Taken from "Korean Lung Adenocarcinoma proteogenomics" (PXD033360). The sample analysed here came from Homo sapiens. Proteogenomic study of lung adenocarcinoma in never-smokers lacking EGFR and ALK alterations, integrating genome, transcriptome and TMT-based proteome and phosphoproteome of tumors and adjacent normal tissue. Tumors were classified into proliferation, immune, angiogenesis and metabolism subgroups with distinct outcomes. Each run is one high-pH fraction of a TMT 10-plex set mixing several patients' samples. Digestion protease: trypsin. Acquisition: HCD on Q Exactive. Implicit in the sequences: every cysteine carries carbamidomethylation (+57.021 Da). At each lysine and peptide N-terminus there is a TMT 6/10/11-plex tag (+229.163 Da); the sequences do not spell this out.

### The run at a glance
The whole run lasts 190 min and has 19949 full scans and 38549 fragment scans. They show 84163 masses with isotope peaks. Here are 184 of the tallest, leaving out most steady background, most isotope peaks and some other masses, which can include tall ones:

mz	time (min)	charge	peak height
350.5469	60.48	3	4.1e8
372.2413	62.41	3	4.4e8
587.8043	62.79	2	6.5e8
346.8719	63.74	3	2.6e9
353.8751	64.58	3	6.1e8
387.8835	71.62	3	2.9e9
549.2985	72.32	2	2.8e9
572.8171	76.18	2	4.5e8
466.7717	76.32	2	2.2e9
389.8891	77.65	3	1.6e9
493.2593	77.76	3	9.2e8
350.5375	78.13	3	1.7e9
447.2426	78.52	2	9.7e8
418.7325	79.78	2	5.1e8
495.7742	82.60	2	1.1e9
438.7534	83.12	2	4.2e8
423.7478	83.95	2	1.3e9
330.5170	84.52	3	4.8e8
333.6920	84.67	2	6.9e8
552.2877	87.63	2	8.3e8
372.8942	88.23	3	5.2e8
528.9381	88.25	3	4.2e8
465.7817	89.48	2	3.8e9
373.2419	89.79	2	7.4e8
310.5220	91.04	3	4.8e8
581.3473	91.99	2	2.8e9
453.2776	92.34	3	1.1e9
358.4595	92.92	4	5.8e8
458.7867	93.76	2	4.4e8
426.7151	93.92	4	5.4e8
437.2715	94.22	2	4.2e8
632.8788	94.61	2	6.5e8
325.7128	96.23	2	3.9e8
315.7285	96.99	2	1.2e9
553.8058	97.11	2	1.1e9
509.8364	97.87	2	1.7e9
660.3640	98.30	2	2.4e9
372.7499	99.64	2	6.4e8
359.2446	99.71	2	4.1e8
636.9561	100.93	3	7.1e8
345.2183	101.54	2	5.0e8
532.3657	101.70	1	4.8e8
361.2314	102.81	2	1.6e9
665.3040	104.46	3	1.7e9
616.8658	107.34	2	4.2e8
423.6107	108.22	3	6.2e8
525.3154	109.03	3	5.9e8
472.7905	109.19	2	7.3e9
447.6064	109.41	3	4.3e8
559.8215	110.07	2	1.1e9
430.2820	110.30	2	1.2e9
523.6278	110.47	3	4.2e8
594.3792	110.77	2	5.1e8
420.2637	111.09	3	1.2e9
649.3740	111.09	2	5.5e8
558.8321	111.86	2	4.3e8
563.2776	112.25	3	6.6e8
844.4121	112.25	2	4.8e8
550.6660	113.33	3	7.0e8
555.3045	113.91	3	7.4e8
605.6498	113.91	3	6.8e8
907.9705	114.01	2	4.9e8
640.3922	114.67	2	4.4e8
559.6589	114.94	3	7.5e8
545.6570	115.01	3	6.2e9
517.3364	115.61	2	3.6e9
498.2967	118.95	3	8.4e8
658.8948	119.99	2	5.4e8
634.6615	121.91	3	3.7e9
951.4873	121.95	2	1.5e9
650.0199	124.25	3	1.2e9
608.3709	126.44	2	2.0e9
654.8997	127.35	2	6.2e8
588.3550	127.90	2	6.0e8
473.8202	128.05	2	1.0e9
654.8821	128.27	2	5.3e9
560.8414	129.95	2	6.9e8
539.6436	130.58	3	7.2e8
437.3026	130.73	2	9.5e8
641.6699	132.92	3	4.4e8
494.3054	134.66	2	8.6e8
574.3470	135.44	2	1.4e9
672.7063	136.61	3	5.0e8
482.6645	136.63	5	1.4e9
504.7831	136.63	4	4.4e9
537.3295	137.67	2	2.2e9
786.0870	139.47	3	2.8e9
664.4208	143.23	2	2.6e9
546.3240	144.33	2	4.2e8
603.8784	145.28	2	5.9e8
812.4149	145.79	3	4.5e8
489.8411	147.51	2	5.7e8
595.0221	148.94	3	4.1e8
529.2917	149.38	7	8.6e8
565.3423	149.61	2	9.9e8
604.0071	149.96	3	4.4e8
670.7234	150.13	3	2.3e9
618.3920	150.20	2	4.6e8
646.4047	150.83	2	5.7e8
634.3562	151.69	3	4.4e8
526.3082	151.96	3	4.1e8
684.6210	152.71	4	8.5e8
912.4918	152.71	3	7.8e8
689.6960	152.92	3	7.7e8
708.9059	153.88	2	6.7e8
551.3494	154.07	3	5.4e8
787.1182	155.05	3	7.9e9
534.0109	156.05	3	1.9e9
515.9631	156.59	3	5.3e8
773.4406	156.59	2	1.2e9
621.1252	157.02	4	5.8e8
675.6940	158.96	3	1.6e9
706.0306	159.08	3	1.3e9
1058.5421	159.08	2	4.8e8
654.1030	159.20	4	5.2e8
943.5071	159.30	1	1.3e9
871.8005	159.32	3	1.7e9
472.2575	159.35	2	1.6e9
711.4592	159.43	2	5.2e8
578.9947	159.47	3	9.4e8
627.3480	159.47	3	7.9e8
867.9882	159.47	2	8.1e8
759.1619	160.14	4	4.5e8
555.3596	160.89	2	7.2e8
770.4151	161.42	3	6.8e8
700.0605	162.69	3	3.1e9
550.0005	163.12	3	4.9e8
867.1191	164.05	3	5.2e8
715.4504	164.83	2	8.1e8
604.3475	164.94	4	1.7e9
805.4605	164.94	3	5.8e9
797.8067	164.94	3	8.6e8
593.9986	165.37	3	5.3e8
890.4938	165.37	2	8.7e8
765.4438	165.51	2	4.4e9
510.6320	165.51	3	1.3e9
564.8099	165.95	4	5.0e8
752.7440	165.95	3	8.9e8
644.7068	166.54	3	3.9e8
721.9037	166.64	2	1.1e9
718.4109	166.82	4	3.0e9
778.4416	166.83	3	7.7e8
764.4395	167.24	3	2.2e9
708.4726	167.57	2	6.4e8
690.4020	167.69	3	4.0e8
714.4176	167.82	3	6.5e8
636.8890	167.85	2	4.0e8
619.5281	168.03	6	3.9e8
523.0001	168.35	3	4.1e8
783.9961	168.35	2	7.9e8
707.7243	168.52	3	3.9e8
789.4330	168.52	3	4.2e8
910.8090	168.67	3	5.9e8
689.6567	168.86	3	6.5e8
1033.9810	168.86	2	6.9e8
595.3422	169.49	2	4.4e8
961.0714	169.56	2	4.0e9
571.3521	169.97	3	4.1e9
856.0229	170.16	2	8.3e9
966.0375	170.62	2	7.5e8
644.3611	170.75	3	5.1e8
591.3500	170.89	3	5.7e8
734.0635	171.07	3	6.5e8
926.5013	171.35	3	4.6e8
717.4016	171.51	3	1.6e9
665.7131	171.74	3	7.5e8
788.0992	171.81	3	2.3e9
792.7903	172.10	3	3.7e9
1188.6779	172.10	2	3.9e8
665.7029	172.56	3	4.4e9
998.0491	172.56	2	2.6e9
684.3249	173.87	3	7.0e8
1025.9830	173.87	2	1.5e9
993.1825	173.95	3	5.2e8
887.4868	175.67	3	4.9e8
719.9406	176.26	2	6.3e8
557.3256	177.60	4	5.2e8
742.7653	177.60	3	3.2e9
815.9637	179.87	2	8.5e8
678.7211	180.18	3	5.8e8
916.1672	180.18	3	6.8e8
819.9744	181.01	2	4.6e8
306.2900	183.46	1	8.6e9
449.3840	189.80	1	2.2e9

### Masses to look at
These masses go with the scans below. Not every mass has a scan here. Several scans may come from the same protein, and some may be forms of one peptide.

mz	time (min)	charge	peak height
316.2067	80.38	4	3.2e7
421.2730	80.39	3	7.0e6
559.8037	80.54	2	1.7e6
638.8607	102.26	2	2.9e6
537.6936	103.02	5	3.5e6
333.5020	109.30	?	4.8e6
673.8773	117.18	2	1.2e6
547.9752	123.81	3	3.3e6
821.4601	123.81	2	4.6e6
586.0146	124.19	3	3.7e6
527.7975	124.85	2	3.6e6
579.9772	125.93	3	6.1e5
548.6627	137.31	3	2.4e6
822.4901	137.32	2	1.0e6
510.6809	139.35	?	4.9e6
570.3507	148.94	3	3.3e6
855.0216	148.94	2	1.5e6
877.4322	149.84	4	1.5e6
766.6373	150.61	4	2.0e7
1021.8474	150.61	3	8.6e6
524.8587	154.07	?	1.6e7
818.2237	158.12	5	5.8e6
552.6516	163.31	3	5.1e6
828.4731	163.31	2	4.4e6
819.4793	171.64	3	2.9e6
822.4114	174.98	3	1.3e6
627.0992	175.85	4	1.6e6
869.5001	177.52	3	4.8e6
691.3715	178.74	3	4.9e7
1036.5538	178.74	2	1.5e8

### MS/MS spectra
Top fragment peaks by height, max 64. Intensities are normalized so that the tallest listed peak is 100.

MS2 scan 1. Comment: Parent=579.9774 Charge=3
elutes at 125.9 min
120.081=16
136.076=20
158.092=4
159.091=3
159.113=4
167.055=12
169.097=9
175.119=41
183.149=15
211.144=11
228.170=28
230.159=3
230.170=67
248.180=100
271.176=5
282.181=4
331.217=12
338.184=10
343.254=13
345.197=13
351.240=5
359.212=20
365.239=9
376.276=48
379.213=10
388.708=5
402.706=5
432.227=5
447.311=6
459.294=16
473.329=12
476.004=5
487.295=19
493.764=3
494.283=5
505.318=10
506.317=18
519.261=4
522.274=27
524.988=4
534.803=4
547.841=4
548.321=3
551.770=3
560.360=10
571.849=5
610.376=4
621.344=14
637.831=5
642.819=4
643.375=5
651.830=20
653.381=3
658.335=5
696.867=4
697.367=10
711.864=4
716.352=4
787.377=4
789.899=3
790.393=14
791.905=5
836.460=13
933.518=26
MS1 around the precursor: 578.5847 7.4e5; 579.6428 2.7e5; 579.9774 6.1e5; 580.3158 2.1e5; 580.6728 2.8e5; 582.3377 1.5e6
Top candidate: DSSREPGGSLSFLR at M+1 (99%)
Protein: Ankyrin-1 (ANK1, P16157)
Explained peaks: 120.081 is imm. F; 158.092 is y1-NH3+; 175.119 is y1+; 230.170 is cleaved tag; 271.176 is y2-NH3+; 338.184 is b4++; 345.197 is b1+; 402.706 is b5++; 432.227 is b2+; 519.261 is b3+; 551.770 is b9++; 642.819 is b11-H2O++; 651.830 is b11++; 658.335 is b4-NH3+; 696.867 is y13++; 697.367 is y13++ isotope; 716.352 is b12-H2O++; 787.377 is b5-NH3+; 836.460 is y8+; 933.518 is y9+

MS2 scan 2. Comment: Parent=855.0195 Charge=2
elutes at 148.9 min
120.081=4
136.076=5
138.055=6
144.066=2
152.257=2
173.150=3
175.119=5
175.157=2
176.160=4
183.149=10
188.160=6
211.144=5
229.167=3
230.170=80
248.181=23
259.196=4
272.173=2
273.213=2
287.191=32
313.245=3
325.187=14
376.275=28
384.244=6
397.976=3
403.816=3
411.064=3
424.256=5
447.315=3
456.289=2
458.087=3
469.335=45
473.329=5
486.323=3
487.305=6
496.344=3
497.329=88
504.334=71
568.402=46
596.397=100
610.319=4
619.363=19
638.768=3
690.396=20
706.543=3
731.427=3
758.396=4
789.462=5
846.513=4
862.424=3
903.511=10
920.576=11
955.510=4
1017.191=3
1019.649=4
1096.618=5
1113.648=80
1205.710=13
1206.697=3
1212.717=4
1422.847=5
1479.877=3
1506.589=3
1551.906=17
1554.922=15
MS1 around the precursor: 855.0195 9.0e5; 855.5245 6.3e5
Top candidate: GPIVPLNVADQK (99%)
Protein: Solute carrier family 12 member 2 (SLC12A2, P55011)
Explained peaks: 183.149 is internal-PI-CO; 211.144 is internal-PI; 230.170 is cleaved tag; 259.196 is a1+; 287.191 is b1+; 325.187 is internal-PLN; 376.275 is y1+; 384.244 is b2+; 424.256 is internal-VPLN; 469.335 is a3+; 486.323 is y2-H2O+; 487.305 is y2-NH3+; 497.329 is b3+; 504.334 is y2+; 568.402 is a4+; 596.397 is b4+; 610.319 is internal-PLNVAD; 619.363 is y3+; 690.396 is y4+; 789.462 is y5+; 846.513 is precursor-NH3++; 903.511 is y6+; 920.576 is b7+; 1019.649 is b8+; 1096.618 is y8-NH3+; 1113.648 is y8+; 1205.710 is b10+; 1212.717 is y9+; 1422.847 is y11+

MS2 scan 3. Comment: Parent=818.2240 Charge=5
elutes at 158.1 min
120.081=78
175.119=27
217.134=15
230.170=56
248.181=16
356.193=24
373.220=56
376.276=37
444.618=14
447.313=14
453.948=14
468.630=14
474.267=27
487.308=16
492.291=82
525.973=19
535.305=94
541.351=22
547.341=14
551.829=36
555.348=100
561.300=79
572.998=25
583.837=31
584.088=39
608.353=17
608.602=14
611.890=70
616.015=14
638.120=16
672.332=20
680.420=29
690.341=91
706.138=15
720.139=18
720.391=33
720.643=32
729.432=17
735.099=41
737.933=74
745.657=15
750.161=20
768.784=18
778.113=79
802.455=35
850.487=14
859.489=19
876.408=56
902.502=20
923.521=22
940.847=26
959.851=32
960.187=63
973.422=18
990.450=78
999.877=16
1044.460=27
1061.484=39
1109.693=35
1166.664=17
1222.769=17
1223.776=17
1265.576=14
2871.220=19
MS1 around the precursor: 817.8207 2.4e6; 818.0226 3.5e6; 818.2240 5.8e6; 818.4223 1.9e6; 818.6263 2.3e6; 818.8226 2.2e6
Top candidate: LLRPSLAELHDELEKEPFEDGFANGEESTPTR at M+2 (99%)
Protein: Solute carrier family 12 member 2 (SLC12A2, P55011)
Explained peaks: 120.081 is imm. F; 175.119 is y1+; 230.170 is cleaved tag; 356.193 is y3-NH3+; 373.220 is y3+; 453.948 is b10+++; 474.267 is y4+; 487.308 is internal-EK; 492.291 is b11+++; 535.305 is b12+++; 555.348 is b8++; 561.300 is y5+; 572.998 is b13+++; 611.890 is b9++; 616.015 is b14+++; 672.332 is y6-H2O+; 680.420 is b10++; 690.341 is y6+; 729.432 is internal-ELEK; 735.099 is b15+++; 737.933 is b11++; 778.113 is b16+++; 802.455 is b12++; 850.487 is b13-NH3++; 859.489 is b18+++; 876.408 is y8+; 902.502 is b19+++; 923.521 is b14++; 940.847 is b20+++; 959.851 is b21+++; 960.187 is b21+++ isotope; 973.422 is y9-NH3+; 990.450 is y9+; 1044.460 is y10-NH3+; 1061.484 is y10+; 1109.693 is b8+; 1166.664 is b16++; 1222.769 is b9+; 1223.776 is b9+ isotope; 1265.576 is y12+

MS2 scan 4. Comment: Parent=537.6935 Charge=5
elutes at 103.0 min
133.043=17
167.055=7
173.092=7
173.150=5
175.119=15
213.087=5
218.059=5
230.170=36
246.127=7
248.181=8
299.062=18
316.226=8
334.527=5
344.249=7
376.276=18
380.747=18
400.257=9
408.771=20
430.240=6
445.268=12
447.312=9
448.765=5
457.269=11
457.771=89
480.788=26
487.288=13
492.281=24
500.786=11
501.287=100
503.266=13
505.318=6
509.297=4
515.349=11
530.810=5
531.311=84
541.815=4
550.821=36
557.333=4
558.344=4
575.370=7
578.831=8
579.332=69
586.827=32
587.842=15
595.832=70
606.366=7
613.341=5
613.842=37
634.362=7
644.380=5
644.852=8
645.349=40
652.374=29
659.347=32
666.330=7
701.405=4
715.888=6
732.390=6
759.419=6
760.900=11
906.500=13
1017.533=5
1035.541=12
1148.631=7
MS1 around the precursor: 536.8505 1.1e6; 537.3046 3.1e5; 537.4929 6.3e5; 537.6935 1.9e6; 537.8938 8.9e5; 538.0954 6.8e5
Top candidate: KM[+15.9949]EDSVGCLETAEEVKR (90%)
Protein: Myosin-9 (MYH9, P35579)
Explained peaks: 133.043 is imm. C(cam); 175.119 is y1+; 230.170 is cleaved tag; 316.226 is y3++; 380.747 is y4++; 445.268 is y5++; 480.788 is y6++; 515.349 is y2-NH3+; 531.311 is y7++; 586.827 is y8-H2O++; 595.832 is y8++; 652.374 is y9++; 732.390 is y10++; 760.900 is y11++

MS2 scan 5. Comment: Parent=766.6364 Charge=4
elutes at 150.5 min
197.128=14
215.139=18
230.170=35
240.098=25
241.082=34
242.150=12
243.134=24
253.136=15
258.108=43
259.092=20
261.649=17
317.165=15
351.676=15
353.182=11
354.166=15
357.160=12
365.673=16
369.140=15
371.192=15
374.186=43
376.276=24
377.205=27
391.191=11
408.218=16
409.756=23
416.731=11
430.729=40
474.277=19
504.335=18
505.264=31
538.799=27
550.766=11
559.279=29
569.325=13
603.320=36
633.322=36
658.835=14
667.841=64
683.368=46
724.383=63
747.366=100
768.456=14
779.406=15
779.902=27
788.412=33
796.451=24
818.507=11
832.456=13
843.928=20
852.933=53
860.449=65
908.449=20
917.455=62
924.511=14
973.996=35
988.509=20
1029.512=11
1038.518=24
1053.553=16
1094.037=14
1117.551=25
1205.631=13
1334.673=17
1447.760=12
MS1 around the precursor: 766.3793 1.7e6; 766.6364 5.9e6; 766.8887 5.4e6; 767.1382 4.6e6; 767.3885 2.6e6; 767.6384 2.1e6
Top candidate: M[+15.9949]QQNIQELEEQLEEEESARQK (99%)
Protein: Myosin-9 (MYH9, P35579)
Explained peaks: 215.139 is internal-EL-CO; 230.170 is cleaved tag; 240.098 is internal-QE-H2O; 241.082 is internal-EE-H2O; 242.150 is internal-IQ; 243.134 is internal-EL; 258.108 is internal-QE; 259.092 is internal-EE; 353.182 is internal-IQE-H2O; 371.192 is internal-IQE; 376.276 is y1+; 377.205 is b1+; 409.756 is y5++; 474.277 is y6++; 504.335 is y2+; 505.264 is b2+; 538.799 is y7++; 569.325 is b3-CH4SO+; 603.320 is y8++; 633.322 is b3+; 658.835 is y9-H2O++; 667.841 is y9++; 683.368 is b4-CH4SO+; 724.383 is y10++; 747.366 is b4+; 779.406 is y11-H2O++; 779.902 is y11-NH3++; 788.412 is y11++; 796.451 is b5-CH4SO+; 818.507 is y5+; 832.456 is a5+; 843.928 is y12-H2O++; 852.933 is y12++; 860.449 is b5+; 908.449 is y13-H2O++; 917.455 is y13++; 924.511 is b6-CH4SO+; 973.996 is y14++; 988.509 is b6+; 1029.512 is y15-H2O++; 1038.518 is y15++; 1053.553 is b7-CH4SO+; 1094.037 is y16-NH3++; 1117.551 is b7+; 1205.631 is y8+; 1334.673 is y9+; 1447.760 is y10+

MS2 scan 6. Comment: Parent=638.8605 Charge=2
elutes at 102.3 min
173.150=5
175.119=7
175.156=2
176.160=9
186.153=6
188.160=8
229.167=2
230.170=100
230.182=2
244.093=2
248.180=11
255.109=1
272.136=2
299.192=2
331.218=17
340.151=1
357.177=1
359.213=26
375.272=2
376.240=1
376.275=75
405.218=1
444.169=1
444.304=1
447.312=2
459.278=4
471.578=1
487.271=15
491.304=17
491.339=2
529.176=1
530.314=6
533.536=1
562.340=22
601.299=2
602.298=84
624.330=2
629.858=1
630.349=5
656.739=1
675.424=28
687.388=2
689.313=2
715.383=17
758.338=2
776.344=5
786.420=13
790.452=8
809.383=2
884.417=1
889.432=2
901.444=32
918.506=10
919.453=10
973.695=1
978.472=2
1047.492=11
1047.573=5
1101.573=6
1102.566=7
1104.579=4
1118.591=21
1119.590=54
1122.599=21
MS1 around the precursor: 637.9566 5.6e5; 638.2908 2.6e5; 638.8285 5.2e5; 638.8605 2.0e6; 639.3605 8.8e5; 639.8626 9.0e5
Top candidate: EQDIADK (99%)
Protein: Solute carrier family 12 member 2 (SLC12A2, P55011)
Explained peaks: 230.170 is cleaved tag; 244.093 is internal-QD; 331.218 is a1+; 357.177 is internal-QDI; 359.213 is b1+; 376.275 is y1+; 459.278 is a2+; 487.271 is b2+; 491.304 is y2+; 562.340 is y3+; 602.298 is b3+; 629.858 is precursor-H2O++; 630.349 is precursor-NH3++; 675.424 is y4+; 687.388 is a4+; 715.383 is b4+; 786.420 is b5+; 790.452 is y5+; 884.417 is b6-NH3+; 901.444 is b6+; 918.506 is y6+

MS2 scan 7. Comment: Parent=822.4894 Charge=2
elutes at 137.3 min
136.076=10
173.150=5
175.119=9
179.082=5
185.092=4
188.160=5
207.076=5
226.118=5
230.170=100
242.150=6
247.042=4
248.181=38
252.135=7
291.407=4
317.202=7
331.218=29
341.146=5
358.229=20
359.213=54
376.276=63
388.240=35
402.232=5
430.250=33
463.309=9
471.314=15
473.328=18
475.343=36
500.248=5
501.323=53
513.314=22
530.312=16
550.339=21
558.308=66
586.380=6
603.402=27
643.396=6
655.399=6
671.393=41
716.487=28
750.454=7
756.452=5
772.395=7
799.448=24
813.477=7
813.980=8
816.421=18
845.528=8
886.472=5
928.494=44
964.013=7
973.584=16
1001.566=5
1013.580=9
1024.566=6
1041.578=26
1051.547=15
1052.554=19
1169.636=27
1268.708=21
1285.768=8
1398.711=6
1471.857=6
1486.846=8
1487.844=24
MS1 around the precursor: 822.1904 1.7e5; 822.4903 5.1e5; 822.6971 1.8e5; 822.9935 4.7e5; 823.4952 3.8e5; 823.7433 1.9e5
Top candidate: EAQLQELQVK (99%)
Protein: Myosin-9 (MYH9, P35579)
Explained peaks: 230.170 is cleaved tag; 242.150 is internal-QL; 331.218 is a1+; 359.213 is b1+; 376.276 is y1+; 430.250 is b2+; 475.343 is y2+; 530.312 is a3+; 558.308 is b3+; 586.380 is y3-NH3+; 603.402 is y3+; 643.396 is a4+; 671.393 is b4+; 716.487 is y4+; 799.448 is b5+; 813.477 is precursor-H2O++; 813.980 is precursor-NH3++; 845.528 is y5+; 928.494 is b6+; 973.584 is y6+; 1013.580 is a7+; 1041.578 is b7+; 1169.636 is b8+; 1268.708 is b9+; 1285.768 is y9+

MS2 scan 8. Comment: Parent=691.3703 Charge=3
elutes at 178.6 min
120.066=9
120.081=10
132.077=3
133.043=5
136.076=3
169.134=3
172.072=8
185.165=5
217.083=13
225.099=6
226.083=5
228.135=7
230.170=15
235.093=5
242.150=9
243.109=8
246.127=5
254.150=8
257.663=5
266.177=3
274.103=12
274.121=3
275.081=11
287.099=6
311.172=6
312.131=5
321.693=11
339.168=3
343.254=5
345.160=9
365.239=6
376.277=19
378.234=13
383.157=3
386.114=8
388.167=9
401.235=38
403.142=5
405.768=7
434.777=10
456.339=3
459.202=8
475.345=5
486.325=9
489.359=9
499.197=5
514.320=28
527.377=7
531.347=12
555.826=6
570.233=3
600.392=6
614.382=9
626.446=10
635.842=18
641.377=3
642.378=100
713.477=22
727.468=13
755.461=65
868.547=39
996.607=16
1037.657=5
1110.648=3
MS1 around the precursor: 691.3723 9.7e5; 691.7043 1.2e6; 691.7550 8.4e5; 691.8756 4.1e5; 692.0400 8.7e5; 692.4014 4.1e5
Top candidate: GNLQLLQNCLAVLNGDT (99%)
Protein: Sorting nexin-6 (SNX6, Q9UNH7)
Explained peaks: 120.066 is y1+; 133.043 is imm. C(cam); 172.072 is internal-NG; 217.083 is y2-H2O+; 228.135 is internal-NL; 230.170 is cleaved tag; 235.093 is y2+; 242.150 is internal-LQ; 243.109 is internal-QN; 246.127 is internal-CL-CO; 274.103 is y3-H2O+; 274.121 is internal-CL; 275.081 is internal-NC; 287.099 is internal-NGD; 345.160 is internal-CLA; 388.167 is internal-NCL; 401.235 is b2+; 403.142 is internal-QNC; 459.202 is internal-NCLA; 486.325 is a3+; 514.320 is b3+; 614.382 is a4+; 642.378 is b4+; 727.468 is a5+; 755.461 is b5+; 868.547 is b6+; 996.607 is b7+; 1110.648 is b8+

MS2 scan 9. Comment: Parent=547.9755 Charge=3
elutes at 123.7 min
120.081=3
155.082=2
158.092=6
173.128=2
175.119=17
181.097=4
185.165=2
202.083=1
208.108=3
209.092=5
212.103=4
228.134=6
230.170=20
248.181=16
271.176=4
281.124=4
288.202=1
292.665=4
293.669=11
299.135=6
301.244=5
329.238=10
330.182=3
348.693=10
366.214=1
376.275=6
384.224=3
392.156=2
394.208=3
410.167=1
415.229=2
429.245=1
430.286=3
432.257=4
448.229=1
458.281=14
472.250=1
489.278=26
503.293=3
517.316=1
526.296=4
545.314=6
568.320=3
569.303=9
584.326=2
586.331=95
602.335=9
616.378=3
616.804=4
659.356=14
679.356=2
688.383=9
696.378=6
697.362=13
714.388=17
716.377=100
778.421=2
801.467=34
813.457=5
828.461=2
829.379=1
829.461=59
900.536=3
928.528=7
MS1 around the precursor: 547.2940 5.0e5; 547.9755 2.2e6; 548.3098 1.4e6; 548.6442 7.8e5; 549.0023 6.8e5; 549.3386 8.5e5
Top candidate: VESGGGLVQPGGSLR (99%)
Protein: Immunoglobulin heavy variable 3-72 (IGHV3-72, A0A0B4J1Y9) (or a close relative)
Explained peaks: 155.082 is internal-PG; 158.092 is y1-NH3+; 175.119 is y1+; 202.083 is internal-SGG; 212.103 is internal-PGG; 228.134 is internal-VQ; 230.170 is cleaved tag; 271.176 is y2-NH3+; 288.202 is y2+; 293.669 is y6++; 299.135 is internal-PGGS; 301.244 is a1+; 329.238 is b1+; 348.693 is y7-H2O++; 415.229 is y4-NH3+; 430.286 is a2+; 432.257 is y4+; 458.281 is b2+; 472.250 is y5-NH3+; 489.278 is y5+; 517.316 is a3+; 545.314 is b3+; 568.320 is y6-H2O+; 569.303 is y6-NH3+; 584.326 is b4-H2O+; 586.331 is y6+; 602.335 is b4+; 659.356 is b5+; 688.383 is a6+; 696.378 is y7-H2O+; 697.362 is y7-NH3+; 714.388 is y7+; 716.377 is b6+; 801.467 is a7+; 813.457 is y8+; 829.461 is b7+; 900.536 is a8+; 928.528 is b8+

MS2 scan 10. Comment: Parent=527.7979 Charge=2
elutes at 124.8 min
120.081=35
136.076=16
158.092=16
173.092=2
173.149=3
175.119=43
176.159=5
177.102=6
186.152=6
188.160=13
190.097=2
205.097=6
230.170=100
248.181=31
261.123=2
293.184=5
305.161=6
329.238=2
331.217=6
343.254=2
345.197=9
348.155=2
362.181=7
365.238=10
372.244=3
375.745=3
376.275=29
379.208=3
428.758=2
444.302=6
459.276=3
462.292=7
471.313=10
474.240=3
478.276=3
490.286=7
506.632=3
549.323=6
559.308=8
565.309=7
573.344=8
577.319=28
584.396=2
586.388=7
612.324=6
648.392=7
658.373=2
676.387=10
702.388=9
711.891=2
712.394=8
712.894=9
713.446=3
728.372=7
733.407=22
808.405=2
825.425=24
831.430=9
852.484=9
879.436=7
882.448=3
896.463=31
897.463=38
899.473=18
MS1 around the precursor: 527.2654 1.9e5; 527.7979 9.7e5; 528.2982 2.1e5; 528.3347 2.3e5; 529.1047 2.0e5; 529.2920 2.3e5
Top candidate: PYSVGFR (99%)
Protein: Ankyrin-1 (ANK1, P16157)
Explained peaks: 120.081 is imm. F; 136.076 is imm. Y; 158.092 is y1-NH3+; 175.119 is y1+; 230.170 is cleaved tag; 305.161 is y2-NH3+; 362.181 is y3-NH3+; 379.208 is y3+; 462.292 is a2+; 478.276 is y4+; 490.286 is b2+; 549.323 is a3+; 559.308 is b3-H2O+; 565.309 is y5+; 577.319 is b3+; 648.392 is a4+; 658.373 is b4-H2O+; 676.387 is b4+; 728.372 is y6+; 733.407 is b5+

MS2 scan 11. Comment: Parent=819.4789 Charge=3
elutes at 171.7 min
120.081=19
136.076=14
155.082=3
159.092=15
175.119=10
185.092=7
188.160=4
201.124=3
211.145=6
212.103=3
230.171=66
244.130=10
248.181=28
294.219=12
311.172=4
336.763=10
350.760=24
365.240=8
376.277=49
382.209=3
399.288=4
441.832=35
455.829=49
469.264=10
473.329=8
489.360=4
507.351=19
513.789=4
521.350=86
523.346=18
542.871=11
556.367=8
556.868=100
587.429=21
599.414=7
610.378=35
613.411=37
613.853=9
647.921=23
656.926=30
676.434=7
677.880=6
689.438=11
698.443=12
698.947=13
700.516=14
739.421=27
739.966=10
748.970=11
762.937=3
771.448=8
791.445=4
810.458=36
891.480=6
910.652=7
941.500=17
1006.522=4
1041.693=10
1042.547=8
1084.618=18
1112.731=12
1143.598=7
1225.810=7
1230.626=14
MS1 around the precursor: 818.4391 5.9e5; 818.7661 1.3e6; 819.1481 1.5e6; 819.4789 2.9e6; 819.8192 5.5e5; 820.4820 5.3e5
Top candidate: KLPLMALSTTMAESFK at M+1 (99%)
Protein: Bargin (BARGIN, Q6ZT62) (or a close relative)
Explained peaks: 120.081 is imm. F; 201.124 is internal-LS; 211.145 is internal-LP; 230.171 is cleaved tag; 294.219 is b1++; 350.760 is b2++; 376.277 is y1+; 399.288 is b3++; 455.829 is b4++; 521.350 is b5++; 523.346 is y2+; 556.868 is b6++; 587.429 is b1+; 610.378 is y3+; 613.411 is b7++; 647.921 is b8-H2O++; 656.926 is b8++; 698.443 is b9-H2O++; 698.947 is b9-H2O++ isotope; 700.516 is b2+; 739.421 is y4+; 748.970 is b10-H2O++; 810.458 is y5+; 910.652 is b4+; 941.500 is y6+; 1041.693 is b5+; 1042.547 is y7+; 1112.731 is b6+; 1143.598 is y8+; 1225.810 is b7+; 1230.626 is y9+

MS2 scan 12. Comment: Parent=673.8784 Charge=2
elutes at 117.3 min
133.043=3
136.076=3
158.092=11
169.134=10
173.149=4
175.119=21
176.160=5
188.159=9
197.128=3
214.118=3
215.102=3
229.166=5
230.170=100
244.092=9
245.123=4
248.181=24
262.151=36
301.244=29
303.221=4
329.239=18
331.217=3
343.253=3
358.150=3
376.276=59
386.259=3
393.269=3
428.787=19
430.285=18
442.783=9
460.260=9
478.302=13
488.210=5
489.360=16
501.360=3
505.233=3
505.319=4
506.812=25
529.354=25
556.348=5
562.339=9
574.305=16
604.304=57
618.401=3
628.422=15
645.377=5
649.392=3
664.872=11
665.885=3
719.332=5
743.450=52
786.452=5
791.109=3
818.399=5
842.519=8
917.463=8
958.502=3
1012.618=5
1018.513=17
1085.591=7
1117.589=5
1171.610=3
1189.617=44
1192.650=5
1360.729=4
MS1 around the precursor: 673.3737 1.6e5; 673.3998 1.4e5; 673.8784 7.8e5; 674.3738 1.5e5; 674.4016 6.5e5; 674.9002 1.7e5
Top candidate: VTVVDVNESR (99%)
Protein: UDP-glucose 6-dehydrogenase (UGDH, O60701)
Explained peaks: 158.092 is y1-NH3+; 175.119 is y1+; 214.118 is internal-VN; 215.102 is internal-VD; 230.170 is cleaved tag; 244.092 is internal-NE; 245.123 is y2-NH3+; 262.151 is y2+; 301.244 is a1+; 329.239 is b1+; 430.285 is b2+; 488.210 is y4-NH3+; 501.360 is a3+; 505.233 is y4+; 529.354 is b3+; 604.304 is y5+; 628.422 is b4+; 664.872 is precursor-H2O++; 719.332 is y6+; 743.450 is b5+; 818.399 is y7+; 842.519 is b6+; 917.463 is y8+; 1018.513 is y9+

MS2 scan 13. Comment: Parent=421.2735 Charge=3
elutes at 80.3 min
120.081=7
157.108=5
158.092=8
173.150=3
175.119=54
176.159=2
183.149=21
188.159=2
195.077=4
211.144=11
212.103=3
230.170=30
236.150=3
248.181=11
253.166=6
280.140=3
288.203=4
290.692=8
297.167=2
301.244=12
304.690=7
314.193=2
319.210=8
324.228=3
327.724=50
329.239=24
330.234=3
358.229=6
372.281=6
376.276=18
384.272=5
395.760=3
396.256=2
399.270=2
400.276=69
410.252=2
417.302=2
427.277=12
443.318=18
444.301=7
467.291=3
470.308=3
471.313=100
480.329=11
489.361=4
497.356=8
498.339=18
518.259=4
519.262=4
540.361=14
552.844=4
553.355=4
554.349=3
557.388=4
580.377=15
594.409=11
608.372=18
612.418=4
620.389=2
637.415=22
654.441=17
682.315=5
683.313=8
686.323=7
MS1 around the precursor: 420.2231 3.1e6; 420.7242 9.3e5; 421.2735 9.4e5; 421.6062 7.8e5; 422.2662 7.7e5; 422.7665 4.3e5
Top candidate: VAAHPILRR (99%)
Protein: Sorting nexin-6 (SNX6, Q9UNH7)
Explained peaks: 157.108 is y1-H2O+; 158.092 is y1-NH3+; 175.119 is y1+; 183.149 is internal-PI-CO; 211.144 is internal-PI; 230.170 is cleaved tag; 280.140 is internal-AAH; 301.244 is a1+; 304.690 is b4++; 314.193 is y2-NH3+; 319.210 is y5-NH3++; 324.228 is internal-PIL; 327.724 is y5++; 329.239 is b1+; 372.281 is a2+; 396.256 is y6++; 400.276 is b2+; 427.277 is y3-NH3+; 443.318 is a3+; 444.301 is y3+; 467.291 is y8++; 471.313 is b3+; 480.329 is internal-PILR; 540.361 is y4-NH3+; 557.388 is y4+; 580.377 is a4+; 608.372 is b4+; 637.415 is y5-NH3+; 654.441 is y5+

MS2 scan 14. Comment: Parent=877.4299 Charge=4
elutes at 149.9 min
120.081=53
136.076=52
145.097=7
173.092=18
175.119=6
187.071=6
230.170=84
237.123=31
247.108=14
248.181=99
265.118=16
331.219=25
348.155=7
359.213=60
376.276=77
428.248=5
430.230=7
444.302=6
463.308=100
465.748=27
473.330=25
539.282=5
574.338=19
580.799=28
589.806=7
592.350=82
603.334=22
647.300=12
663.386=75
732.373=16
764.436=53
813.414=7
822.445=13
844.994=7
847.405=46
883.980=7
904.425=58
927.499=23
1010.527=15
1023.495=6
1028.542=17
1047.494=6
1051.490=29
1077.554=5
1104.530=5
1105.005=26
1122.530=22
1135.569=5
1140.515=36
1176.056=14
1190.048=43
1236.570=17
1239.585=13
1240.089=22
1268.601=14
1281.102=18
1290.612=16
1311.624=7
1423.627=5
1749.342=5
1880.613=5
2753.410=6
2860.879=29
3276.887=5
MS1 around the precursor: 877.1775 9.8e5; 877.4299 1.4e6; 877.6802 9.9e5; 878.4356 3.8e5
Top candidate: EPFEDGFANGEESTPTRDAVVTYTAESK at M+1 (99%)
Protein: Solute carrier family 12 member 2 (SLC12A2, P55011)
Explained peaks: 120.081 is imm. F; 136.076 is imm. Y; 145.097 is internal-TA-CO; 173.092 is internal-TA; 187.071 is internal-GE; 230.170 is cleaved tag; 237.123 is internal-TY-CO; 247.108 is internal-TY-H2O; 265.118 is internal-TY; 331.219 is a1+; 359.213 is b1+; 376.276 is y1+; 463.308 is y2+; 574.338 is y3-H2O+; 592.350 is y3+; 603.334 is b3+; 663.386 is y4+; 732.373 is b4+; 764.436 is y5+; 847.405 is b5+; 883.980 is y14++; 904.425 is b6+; 927.499 is y6+; 1010.527 is y7-H2O+; 1023.495 is a7+; 1028.542 is y7+; 1047.494 is b17++; 1051.490 is b7+; 1105.005 is b18++; 1122.530 is b8+; 1135.569 is y19++; 1140.515 is b19++; 1190.048 is b20++; 1236.570 is b9+; 1239.585 is b21++; 1240.089 is b21++ isotope; 1281.102 is b22-H2O++

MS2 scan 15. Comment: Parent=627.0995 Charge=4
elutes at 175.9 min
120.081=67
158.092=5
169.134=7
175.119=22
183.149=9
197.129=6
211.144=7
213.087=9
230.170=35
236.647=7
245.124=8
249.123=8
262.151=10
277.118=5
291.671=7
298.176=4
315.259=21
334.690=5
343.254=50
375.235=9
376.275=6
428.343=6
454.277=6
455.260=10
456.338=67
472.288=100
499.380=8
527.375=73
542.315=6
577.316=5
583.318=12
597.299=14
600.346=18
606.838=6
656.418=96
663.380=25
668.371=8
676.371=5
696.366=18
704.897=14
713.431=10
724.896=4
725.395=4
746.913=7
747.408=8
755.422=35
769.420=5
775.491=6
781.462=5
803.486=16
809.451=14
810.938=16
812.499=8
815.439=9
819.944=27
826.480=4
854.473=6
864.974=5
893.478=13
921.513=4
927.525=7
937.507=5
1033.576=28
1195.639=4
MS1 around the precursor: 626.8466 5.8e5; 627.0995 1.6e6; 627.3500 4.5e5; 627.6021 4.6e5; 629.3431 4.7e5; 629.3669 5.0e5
Top candidate: ILAEFEM[+15.9949]TLERDVLQPLSR (90%)
Protein: Bargin (BARGIN, Q6ZT62) (or a close relative)
Explained peaks: 120.081 is imm. F; 158.092 is y1-NH3+; 175.119 is y1+; 183.149 is internal-PL-CO; 211.144 is internal-PL; 230.170 is cleaved tag; 236.647 is y4++; 245.124 is y2-NH3+; 249.123 is internal-EF-CO; 262.151 is y2+; 277.118 is internal-EF; 291.671 is y5-H2O++; 298.176 is internal-PLS; 315.259 is a1+; 343.254 is b1+; 375.235 is y3+; 428.343 is a2+; 454.277 is y4-H2O+; 455.260 is y4-NH3+; 456.338 is b2+; 472.288 is y4+; 499.380 is a3+; 527.375 is b3+; 542.315 is y9++; 583.318 is y5-NH3+; 600.346 is y5+; 606.838 is y10++; 656.418 is b4+; 663.380 is y11++; 704.897 is y12-H2O++; 713.431 is y6+; 775.491 is a5+; 803.486 is b5+; 812.499 is y7+; 927.525 is y8+; 1195.639 is y10-NH3+

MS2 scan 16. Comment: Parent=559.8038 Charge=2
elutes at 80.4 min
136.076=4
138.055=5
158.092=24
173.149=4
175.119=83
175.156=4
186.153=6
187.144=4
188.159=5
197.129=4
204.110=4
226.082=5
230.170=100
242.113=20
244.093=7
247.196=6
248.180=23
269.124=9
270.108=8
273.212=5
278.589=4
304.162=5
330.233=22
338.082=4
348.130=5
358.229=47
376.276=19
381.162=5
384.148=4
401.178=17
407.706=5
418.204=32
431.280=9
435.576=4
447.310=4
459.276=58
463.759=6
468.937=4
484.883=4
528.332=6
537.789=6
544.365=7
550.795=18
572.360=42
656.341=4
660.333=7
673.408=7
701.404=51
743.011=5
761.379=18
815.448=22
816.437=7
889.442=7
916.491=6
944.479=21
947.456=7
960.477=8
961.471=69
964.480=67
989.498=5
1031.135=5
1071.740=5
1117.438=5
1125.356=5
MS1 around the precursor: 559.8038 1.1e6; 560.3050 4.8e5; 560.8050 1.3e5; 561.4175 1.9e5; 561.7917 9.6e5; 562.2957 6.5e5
Top candidate: QTLENER (99%)
Protein: Myosin-9 (MYH9, P35579)
Explained peaks: 158.092 is y1-NH3+; 175.119 is y1+; 226.082 is internal-EN-H2O; 230.170 is cleaved tag; 244.093 is internal-EN; 304.162 is y2+; 330.233 is a1+; 358.229 is b1+; 401.178 is y3-NH3+; 418.204 is y3+; 431.280 is a2+; 459.276 is b2+; 544.365 is a3+; 550.795 is precursor-H2O++; 572.360 is b3+; 660.333 is y5+; 673.408 is a4+; 701.404 is b4+; 761.379 is y6+; 815.448 is b5+

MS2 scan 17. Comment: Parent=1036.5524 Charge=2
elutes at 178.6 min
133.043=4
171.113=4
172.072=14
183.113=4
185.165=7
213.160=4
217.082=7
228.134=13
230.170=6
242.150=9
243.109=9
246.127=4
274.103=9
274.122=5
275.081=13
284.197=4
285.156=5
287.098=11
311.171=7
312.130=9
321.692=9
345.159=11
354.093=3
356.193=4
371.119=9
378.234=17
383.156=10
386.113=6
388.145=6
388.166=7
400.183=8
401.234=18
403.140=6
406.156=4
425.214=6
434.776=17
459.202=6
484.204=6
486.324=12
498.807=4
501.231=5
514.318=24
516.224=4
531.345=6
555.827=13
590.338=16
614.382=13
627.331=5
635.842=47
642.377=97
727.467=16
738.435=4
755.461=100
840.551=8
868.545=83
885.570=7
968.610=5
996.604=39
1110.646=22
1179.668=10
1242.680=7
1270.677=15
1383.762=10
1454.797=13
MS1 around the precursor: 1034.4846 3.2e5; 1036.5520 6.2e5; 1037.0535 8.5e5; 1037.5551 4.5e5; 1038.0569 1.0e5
Same neutral mass as scan 8, at another charge and at about the same time. Shared peaks include that scan's b2+, b3+, b4+, b5+, b6+, b7+ and b8+.
Top candidate: GNLQLLQNCLAVLNGDT (99%)
Protein: Sorting nexin-6 (SNX6, Q9UNH7)
Explained peaks: 133.043 is imm. C(cam); 171.113 is internal-AV; 172.072 is internal-NG; 185.165 is internal-VL-CO; 213.160 is internal-VL; 217.082 is y2-H2O+; 228.134 is internal-NL; 230.170 is cleaved tag; 242.150 is internal-LQ; 243.109 is internal-QN; 246.127 is internal-CL-CO; 274.103 is y3-H2O+; 274.122 is internal-CL; 275.081 is internal-NC; 284.197 is internal-LAV; 285.156 is internal-LNG; 287.098 is internal-NGD; 345.159 is internal-CLA; 356.193 is internal-NLQ; 388.145 is y4-H2O+; 388.166 is internal-NCL; 400.183 is internal-LNGD; 401.234 is b2+; 403.140 is internal-QNC; 406.156 is y4+; 459.202 is internal-NCLA; 486.324 is a3+; 501.231 is y5-H2O+; 514.318 is b3+; 516.224 is internal-LQNC; 614.382 is a4+; 642.377 is b4+; 727.467 is a5+; 738.435 is b5-NH3+; 755.461 is b5+; 840.551 is a6+; 868.545 is b6+; 968.610 is a7+; 996.604 is b7+; 1110.646 is b8+; 1242.680 is a9+; 1270.677 is b9+; 1383.762 is b10+; 1454.797 is b11+

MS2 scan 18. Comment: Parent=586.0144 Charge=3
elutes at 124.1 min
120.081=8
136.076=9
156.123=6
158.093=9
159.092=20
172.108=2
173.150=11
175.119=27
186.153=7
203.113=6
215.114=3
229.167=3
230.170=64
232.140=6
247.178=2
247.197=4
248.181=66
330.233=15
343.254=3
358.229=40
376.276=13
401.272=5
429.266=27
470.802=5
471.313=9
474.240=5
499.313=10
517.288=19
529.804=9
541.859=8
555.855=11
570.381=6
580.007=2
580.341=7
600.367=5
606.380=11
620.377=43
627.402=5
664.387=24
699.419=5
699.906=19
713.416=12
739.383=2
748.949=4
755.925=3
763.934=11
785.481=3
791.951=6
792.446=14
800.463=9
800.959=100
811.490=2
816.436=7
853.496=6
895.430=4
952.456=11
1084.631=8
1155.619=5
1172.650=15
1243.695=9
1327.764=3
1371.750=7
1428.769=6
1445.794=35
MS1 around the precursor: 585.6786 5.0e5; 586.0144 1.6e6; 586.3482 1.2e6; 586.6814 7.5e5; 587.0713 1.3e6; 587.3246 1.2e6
Top candidate: QAPGKGLEWVGR (99%)
Protein: Immunoglobulin heavy variable 3-72 (IGHV3-72, A0A0B4J1Y9) (or a close relative)
Explained peaks: 158.093 is y1-NH3+; 159.092 is imm. W; 175.119 is y1+; 215.114 is y2-NH3+; 230.170 is cleaved tag; 232.140 is y2+; 330.233 is a1+; 358.229 is b1+; 401.272 is a2+; 429.266 is b2+; 470.802 is b5++; 499.313 is b6++; 517.288 is y4+; 555.855 is b7++; 580.007 is precursor-H2O+++; 580.341 is precursor-NH3+++; 620.377 is b8++; 664.387 is y10++; 699.906 is y11++; 713.416 is b9++; 811.490 is internal-PGKGLE; 816.436 is y7+; 1327.764 is y10+

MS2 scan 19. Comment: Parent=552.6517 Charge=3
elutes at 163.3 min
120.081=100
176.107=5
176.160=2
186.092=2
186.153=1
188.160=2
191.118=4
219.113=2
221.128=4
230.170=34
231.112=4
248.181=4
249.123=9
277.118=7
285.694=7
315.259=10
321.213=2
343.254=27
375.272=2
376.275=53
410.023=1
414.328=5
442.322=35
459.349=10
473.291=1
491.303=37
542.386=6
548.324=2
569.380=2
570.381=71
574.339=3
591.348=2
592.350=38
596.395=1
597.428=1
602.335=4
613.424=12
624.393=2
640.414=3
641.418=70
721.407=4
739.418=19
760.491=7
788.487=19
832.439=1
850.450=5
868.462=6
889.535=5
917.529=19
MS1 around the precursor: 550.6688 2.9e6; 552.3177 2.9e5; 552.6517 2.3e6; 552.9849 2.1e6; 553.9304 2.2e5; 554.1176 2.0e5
Top candidate: LVQAFQ[+0.9840]FTDK (99%)
Protein: Peroxiredoxin-1 (PRDX1, Q06830)
Explained peaks: 120.081 is imm. F; 191.118 is internal-AF-CO; 219.113 is internal-AF; 221.128 is internal-FT-CO; 230.170 is cleaved tag; 231.112 is internal-FT-H2O; 249.123 is internal-FT; 277.118 is internal-FQ[+0.9840]; 315.259 is a1+; 343.254 is b1+; 376.275 is y1+; 414.328 is a2+; 442.322 is b2+; 473.291 is y2-H2O+; 491.303 is y2+; 542.386 is a3+; 570.381 is b3+; 574.339 is y3-H2O+; 592.350 is y3+; 613.424 is a4+; 624.393 is b4-NH3+; 641.418 is b4+; 721.407 is y4-H2O+; 739.418 is y4+; 760.491 is a5+; 788.487 is b5+; 850.450 is y5-H2O+; 868.462 is y5+; 889.535 is a6+; 917.529 is b6+

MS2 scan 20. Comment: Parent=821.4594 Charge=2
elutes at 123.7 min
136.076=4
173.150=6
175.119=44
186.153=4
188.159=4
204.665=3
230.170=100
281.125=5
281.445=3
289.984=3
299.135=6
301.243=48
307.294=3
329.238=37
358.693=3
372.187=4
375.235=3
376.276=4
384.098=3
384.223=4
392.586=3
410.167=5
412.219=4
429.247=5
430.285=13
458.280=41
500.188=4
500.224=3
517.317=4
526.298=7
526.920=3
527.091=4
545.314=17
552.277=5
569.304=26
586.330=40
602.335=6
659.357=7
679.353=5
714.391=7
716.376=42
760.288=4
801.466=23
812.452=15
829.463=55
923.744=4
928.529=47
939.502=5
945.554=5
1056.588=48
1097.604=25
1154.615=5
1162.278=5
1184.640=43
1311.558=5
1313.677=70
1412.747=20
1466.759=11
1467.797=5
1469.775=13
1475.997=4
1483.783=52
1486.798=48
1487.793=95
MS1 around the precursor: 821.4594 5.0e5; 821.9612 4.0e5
The same neutral mass as scan 9, at another charge and at about the same time. The peaks in common include that scan's b4+, b5+, b6+, b7+, b8+, y1+, y6+ and y7+.
Top candidate: VESGGGLVQPGGSLR (99%)
Protein: Immunoglobulin heavy variable 3-72 (IGHV3-72, A0A0B4J1Y9) (or a close relative)
Explained peaks: 175.119 is y1+; 230.170 is cleaved tag; 299.135 is internal-PGGS; 301.243 is a1+; 329.238 is b1+; 375.235 is y3+; 412.219 is internal-PGGSL; 430.285 is a2+; 458.280 is b2+; 517.317 is a3+; 545.314 is b3+; 569.304 is y6-NH3+; 586.330 is y6+; 602.335 is b4+; 659.357 is b5+; 714.391 is y7+; 716.376 is b6+; 801.466 is a7+; 812.452 is precursor-H2O++; 829.463 is b7+; 928.529 is b8+; 1056.588 is b9+; 1097.604 is y12+; 1184.640 is y13+; 1313.677 is y14+; 1467.797 is b14+

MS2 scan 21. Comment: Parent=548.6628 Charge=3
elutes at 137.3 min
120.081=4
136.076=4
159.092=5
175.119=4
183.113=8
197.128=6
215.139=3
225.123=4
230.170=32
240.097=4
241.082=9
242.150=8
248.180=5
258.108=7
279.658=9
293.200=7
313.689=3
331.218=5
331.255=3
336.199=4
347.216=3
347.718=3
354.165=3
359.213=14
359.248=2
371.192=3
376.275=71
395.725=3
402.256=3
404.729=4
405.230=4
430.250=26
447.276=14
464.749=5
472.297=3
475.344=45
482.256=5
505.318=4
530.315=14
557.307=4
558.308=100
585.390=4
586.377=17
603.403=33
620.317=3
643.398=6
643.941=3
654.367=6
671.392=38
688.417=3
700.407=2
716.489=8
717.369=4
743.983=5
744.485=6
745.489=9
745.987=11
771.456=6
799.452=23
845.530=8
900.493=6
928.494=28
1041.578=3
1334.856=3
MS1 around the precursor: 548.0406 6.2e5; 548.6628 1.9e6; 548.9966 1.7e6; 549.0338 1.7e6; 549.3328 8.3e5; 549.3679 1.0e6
The same neutral mass as scan 7, at another charge and at about the same time. Shared peaks include that scan's b5+, b6+, b7+, y1+, y2+, y3+, y4+ and y5+.
Top candidate: EAQLQELQVK (99%)
Protein: Myosin-9 (MYH9, P35579)
Explained peaks: 230.170 is cleaved tag; 240.097 is internal-QE-H2O; 242.150 is internal-QL; 258.108 is internal-QE; 331.218 is a1+; 359.213 is b1+; 359.248 is y1-NH3+; 371.192 is internal-LQE; 376.275 is y1+; 402.256 is a2+; 430.250 is b2+; 475.344 is y2+; 530.315 is a3+; 558.308 is b3+; 585.390 is y3-H2O+; 586.377 is y3-NH3+; 603.403 is y3+; 643.398 is a4+; 654.367 is b4-NH3+; 671.392 is b4+; 716.489 is y4+; 771.456 is a5+; 799.452 is b5+; 845.530 is y5+; 900.493 is a6+; 928.494 is b6+; 1041.578 is b7+

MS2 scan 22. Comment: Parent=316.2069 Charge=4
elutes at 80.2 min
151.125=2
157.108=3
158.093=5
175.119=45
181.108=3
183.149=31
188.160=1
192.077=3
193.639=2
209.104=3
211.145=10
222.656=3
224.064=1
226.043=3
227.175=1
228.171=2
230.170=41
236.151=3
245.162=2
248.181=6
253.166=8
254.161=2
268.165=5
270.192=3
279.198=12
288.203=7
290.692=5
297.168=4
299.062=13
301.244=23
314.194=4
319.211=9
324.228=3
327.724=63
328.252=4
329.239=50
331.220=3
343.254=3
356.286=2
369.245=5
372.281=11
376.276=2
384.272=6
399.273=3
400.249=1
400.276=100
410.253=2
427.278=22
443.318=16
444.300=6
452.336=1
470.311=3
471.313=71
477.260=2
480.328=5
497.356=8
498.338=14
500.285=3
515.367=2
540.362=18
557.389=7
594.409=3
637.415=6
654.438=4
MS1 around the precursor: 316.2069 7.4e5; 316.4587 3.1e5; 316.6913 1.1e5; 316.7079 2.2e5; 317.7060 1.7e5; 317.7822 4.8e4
Same neutral mass as scan 13, at another charge and at about the same time. Shared peaks include that scan's b1+, b2+, b3+, y1+, y3+, y4+, y5+ and y5++.
Top candidate: VAAHPILRR (99%)
Protein: Sorting nexin-6 (SNX6, Q9UNH7)
Explained peaks: 157.108 is y1-H2O+; 158.093 is y1-NH3+; 175.119 is y1+; 181.108 is internal-AH-CO; 183.149 is internal-PI-CO; 209.104 is internal-AH; 211.145 is internal-PI; 222.656 is y3++; 227.175 is internal-IL; 230.170 is cleaved tag; 270.192 is internal-LR; 279.198 is y4++; 301.244 is a1+; 314.194 is y2-NH3+; 319.211 is y5-NH3++; 324.228 is internal-PIL; 327.724 is y5++; 329.239 is b1+; 331.220 is y2+; 372.281 is a2+; 400.276 is b2+; 427.278 is y3-NH3+; 443.318 is a3+; 444.300 is y3+; 471.313 is b3+; 480.328 is internal-PILR; 540.362 is y4-NH3+; 557.389 is y4+; 637.415 is y5-NH3+; 654.438 is y5+

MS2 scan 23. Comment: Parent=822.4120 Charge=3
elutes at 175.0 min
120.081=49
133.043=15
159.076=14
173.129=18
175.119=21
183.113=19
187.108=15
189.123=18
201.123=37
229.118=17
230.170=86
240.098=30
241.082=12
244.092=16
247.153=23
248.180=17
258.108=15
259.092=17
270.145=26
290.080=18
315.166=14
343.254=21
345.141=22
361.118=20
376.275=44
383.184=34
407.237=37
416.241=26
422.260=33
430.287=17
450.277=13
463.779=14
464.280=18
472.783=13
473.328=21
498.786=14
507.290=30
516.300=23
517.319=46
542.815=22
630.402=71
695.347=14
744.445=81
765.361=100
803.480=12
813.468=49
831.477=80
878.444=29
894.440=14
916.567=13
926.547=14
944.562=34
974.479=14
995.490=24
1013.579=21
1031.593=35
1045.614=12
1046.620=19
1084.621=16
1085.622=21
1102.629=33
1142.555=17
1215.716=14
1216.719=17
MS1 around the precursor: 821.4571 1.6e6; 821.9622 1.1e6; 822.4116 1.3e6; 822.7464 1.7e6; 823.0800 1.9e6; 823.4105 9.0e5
Top candidate: ISSINSISALCEATGADVEEVA (99%)
Protein: UDP-glucose 6-dehydrogenase (UGDH, O60701)
Explained peaks: 133.043 is imm. C(cam); 189.123 is y2+; 230.170 is cleaved tag; 244.092 is internal-GAD; 315.166 is internal-SIN; 343.254 is b1+; 345.141 is internal-TGAD; 361.118 is internal-CEA; 430.287 is b2+; 517.319 is b3+; 630.402 is b4+; 744.445 is b5+; 803.480 is a6+; 813.468 is b6-H2O+; 831.477 is b6+; 916.567 is a7+; 926.547 is b7-H2O+; 944.562 is b7+; 1013.579 is b8-H2O+; 1031.593 is b8+; 1084.621 is b9-H2O+; 1102.629 is b9+; 1215.716 is b10+; 1216.719 is b10+ isotope

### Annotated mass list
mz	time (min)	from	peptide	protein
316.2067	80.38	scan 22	VAAHPILRR	SNX6
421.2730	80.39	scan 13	VAAHPILRR	SNX6
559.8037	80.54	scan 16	QTLENER	MYH9
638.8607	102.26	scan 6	EQDIADK	SLC12A2
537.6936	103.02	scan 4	KM[+15.9949]EDSVGCLETAEEVKR	MYH9
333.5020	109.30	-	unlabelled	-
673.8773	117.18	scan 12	VTVVDVNESR	UGDH
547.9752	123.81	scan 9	VESGGGLVQPGGSLR	IGHV3-72 (or a close relative)
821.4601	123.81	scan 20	VESGGGLVQPGGSLR	IGHV3-72 (or a close relative)
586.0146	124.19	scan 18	QAPGKGLEWVGR	IGHV3-72 (or a close relative)
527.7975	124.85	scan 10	PYSVGFR	ANK1
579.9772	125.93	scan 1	DSSREPGGSLSFLR at M+1	ANK1
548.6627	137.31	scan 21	EAQLQELQVK	MYH9
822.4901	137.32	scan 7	EAQLQELQVK	MYH9
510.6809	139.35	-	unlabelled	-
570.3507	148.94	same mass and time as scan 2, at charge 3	GPIVPLNVADQK	SLC12A2
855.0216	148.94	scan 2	GPIVPLNVADQK	SLC12A2
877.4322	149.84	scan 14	EPFEDGFANGEESTPTRDAVVTYTAESK at M+1	SLC12A2
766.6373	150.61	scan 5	M[+15.9949]QQNIQELEEQLEEEESARQK	MYH9
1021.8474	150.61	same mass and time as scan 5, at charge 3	M[+15.9949]QQNIQELEEQLEEEESARQK	MYH9
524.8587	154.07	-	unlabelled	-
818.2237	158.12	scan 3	LLRPSLAELHDELEKEPFEDGFANGEESTPTR at M+2	SLC12A2
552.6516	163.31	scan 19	LVQAFQ[+0.9840]FTDK	PRDX1
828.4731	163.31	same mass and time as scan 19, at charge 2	LVQAFQ[+0.9840]FTDK	PRDX1
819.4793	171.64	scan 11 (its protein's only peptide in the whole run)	KLPLMALSTTMAESFK at M+1	BARGIN (or a close relative) (rests on one peptide)
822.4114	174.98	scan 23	ISSINSISALCEATGADVEEVA	UGDH
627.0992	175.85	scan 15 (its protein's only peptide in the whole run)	ILAEFEM[+15.9949]TLERDVLQPLSR	BARGIN (or a close relative) (rests on one peptide)
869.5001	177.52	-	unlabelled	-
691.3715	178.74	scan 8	GNLQLLQNCLAVLNGDT	SNX6
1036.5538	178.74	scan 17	GNLQLLQNCLAVLNGDT	SNX6

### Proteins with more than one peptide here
- Scans 1 and 10: 2 peptides of Ankyrin-1 (ANK1, P16157). These scans cover residues 2-8 and 1331-1344 of its 1881 residues.
- Scans 2, 3, 6 and 14: 4 peptides of Solute carrier family 12 member 2 (SLC12A2, P55011). These scans cover residues 238-280, 996-1007 and 1119-1125 of its 1212 residues.
- Scans 4, 5, 7, 16 and 21: 4 peptides of Myosin-9 (MYH9, P35579). These scans cover residues 941-961, 1220-1226, 1251-1260 and 1372-1388 of its 1960 residues.
- Scans 8, 13, 17 and 22: 2 peptides of Sorting nexin-6 (SNX6, Q9UNH7). These scans cover residues 151-159 and 390-406 of its 406 residues.
- Scans 9, 18 and 20: 2 peptides of Immunoglobulin heavy variable 3-72 (IGHV3-72, A0A0B4J1Y9). These scans cover residues 24-38 and 58-69 of its 119 residues. Each could also come from a close relative.
- Scans 11 and 15: 2 peptides of Bargin (BARGIN, Q6ZT62). These scans cover residues 79-94 and 119-137 of its 677 residues. Each could also come from a close relative.
- Scans 12 and 23: 2 peptides of UDP-glucose 6-dehydrogenase (UGDH, O60701). These scans cover residues 32-41 and 231-252 of its 494 residues.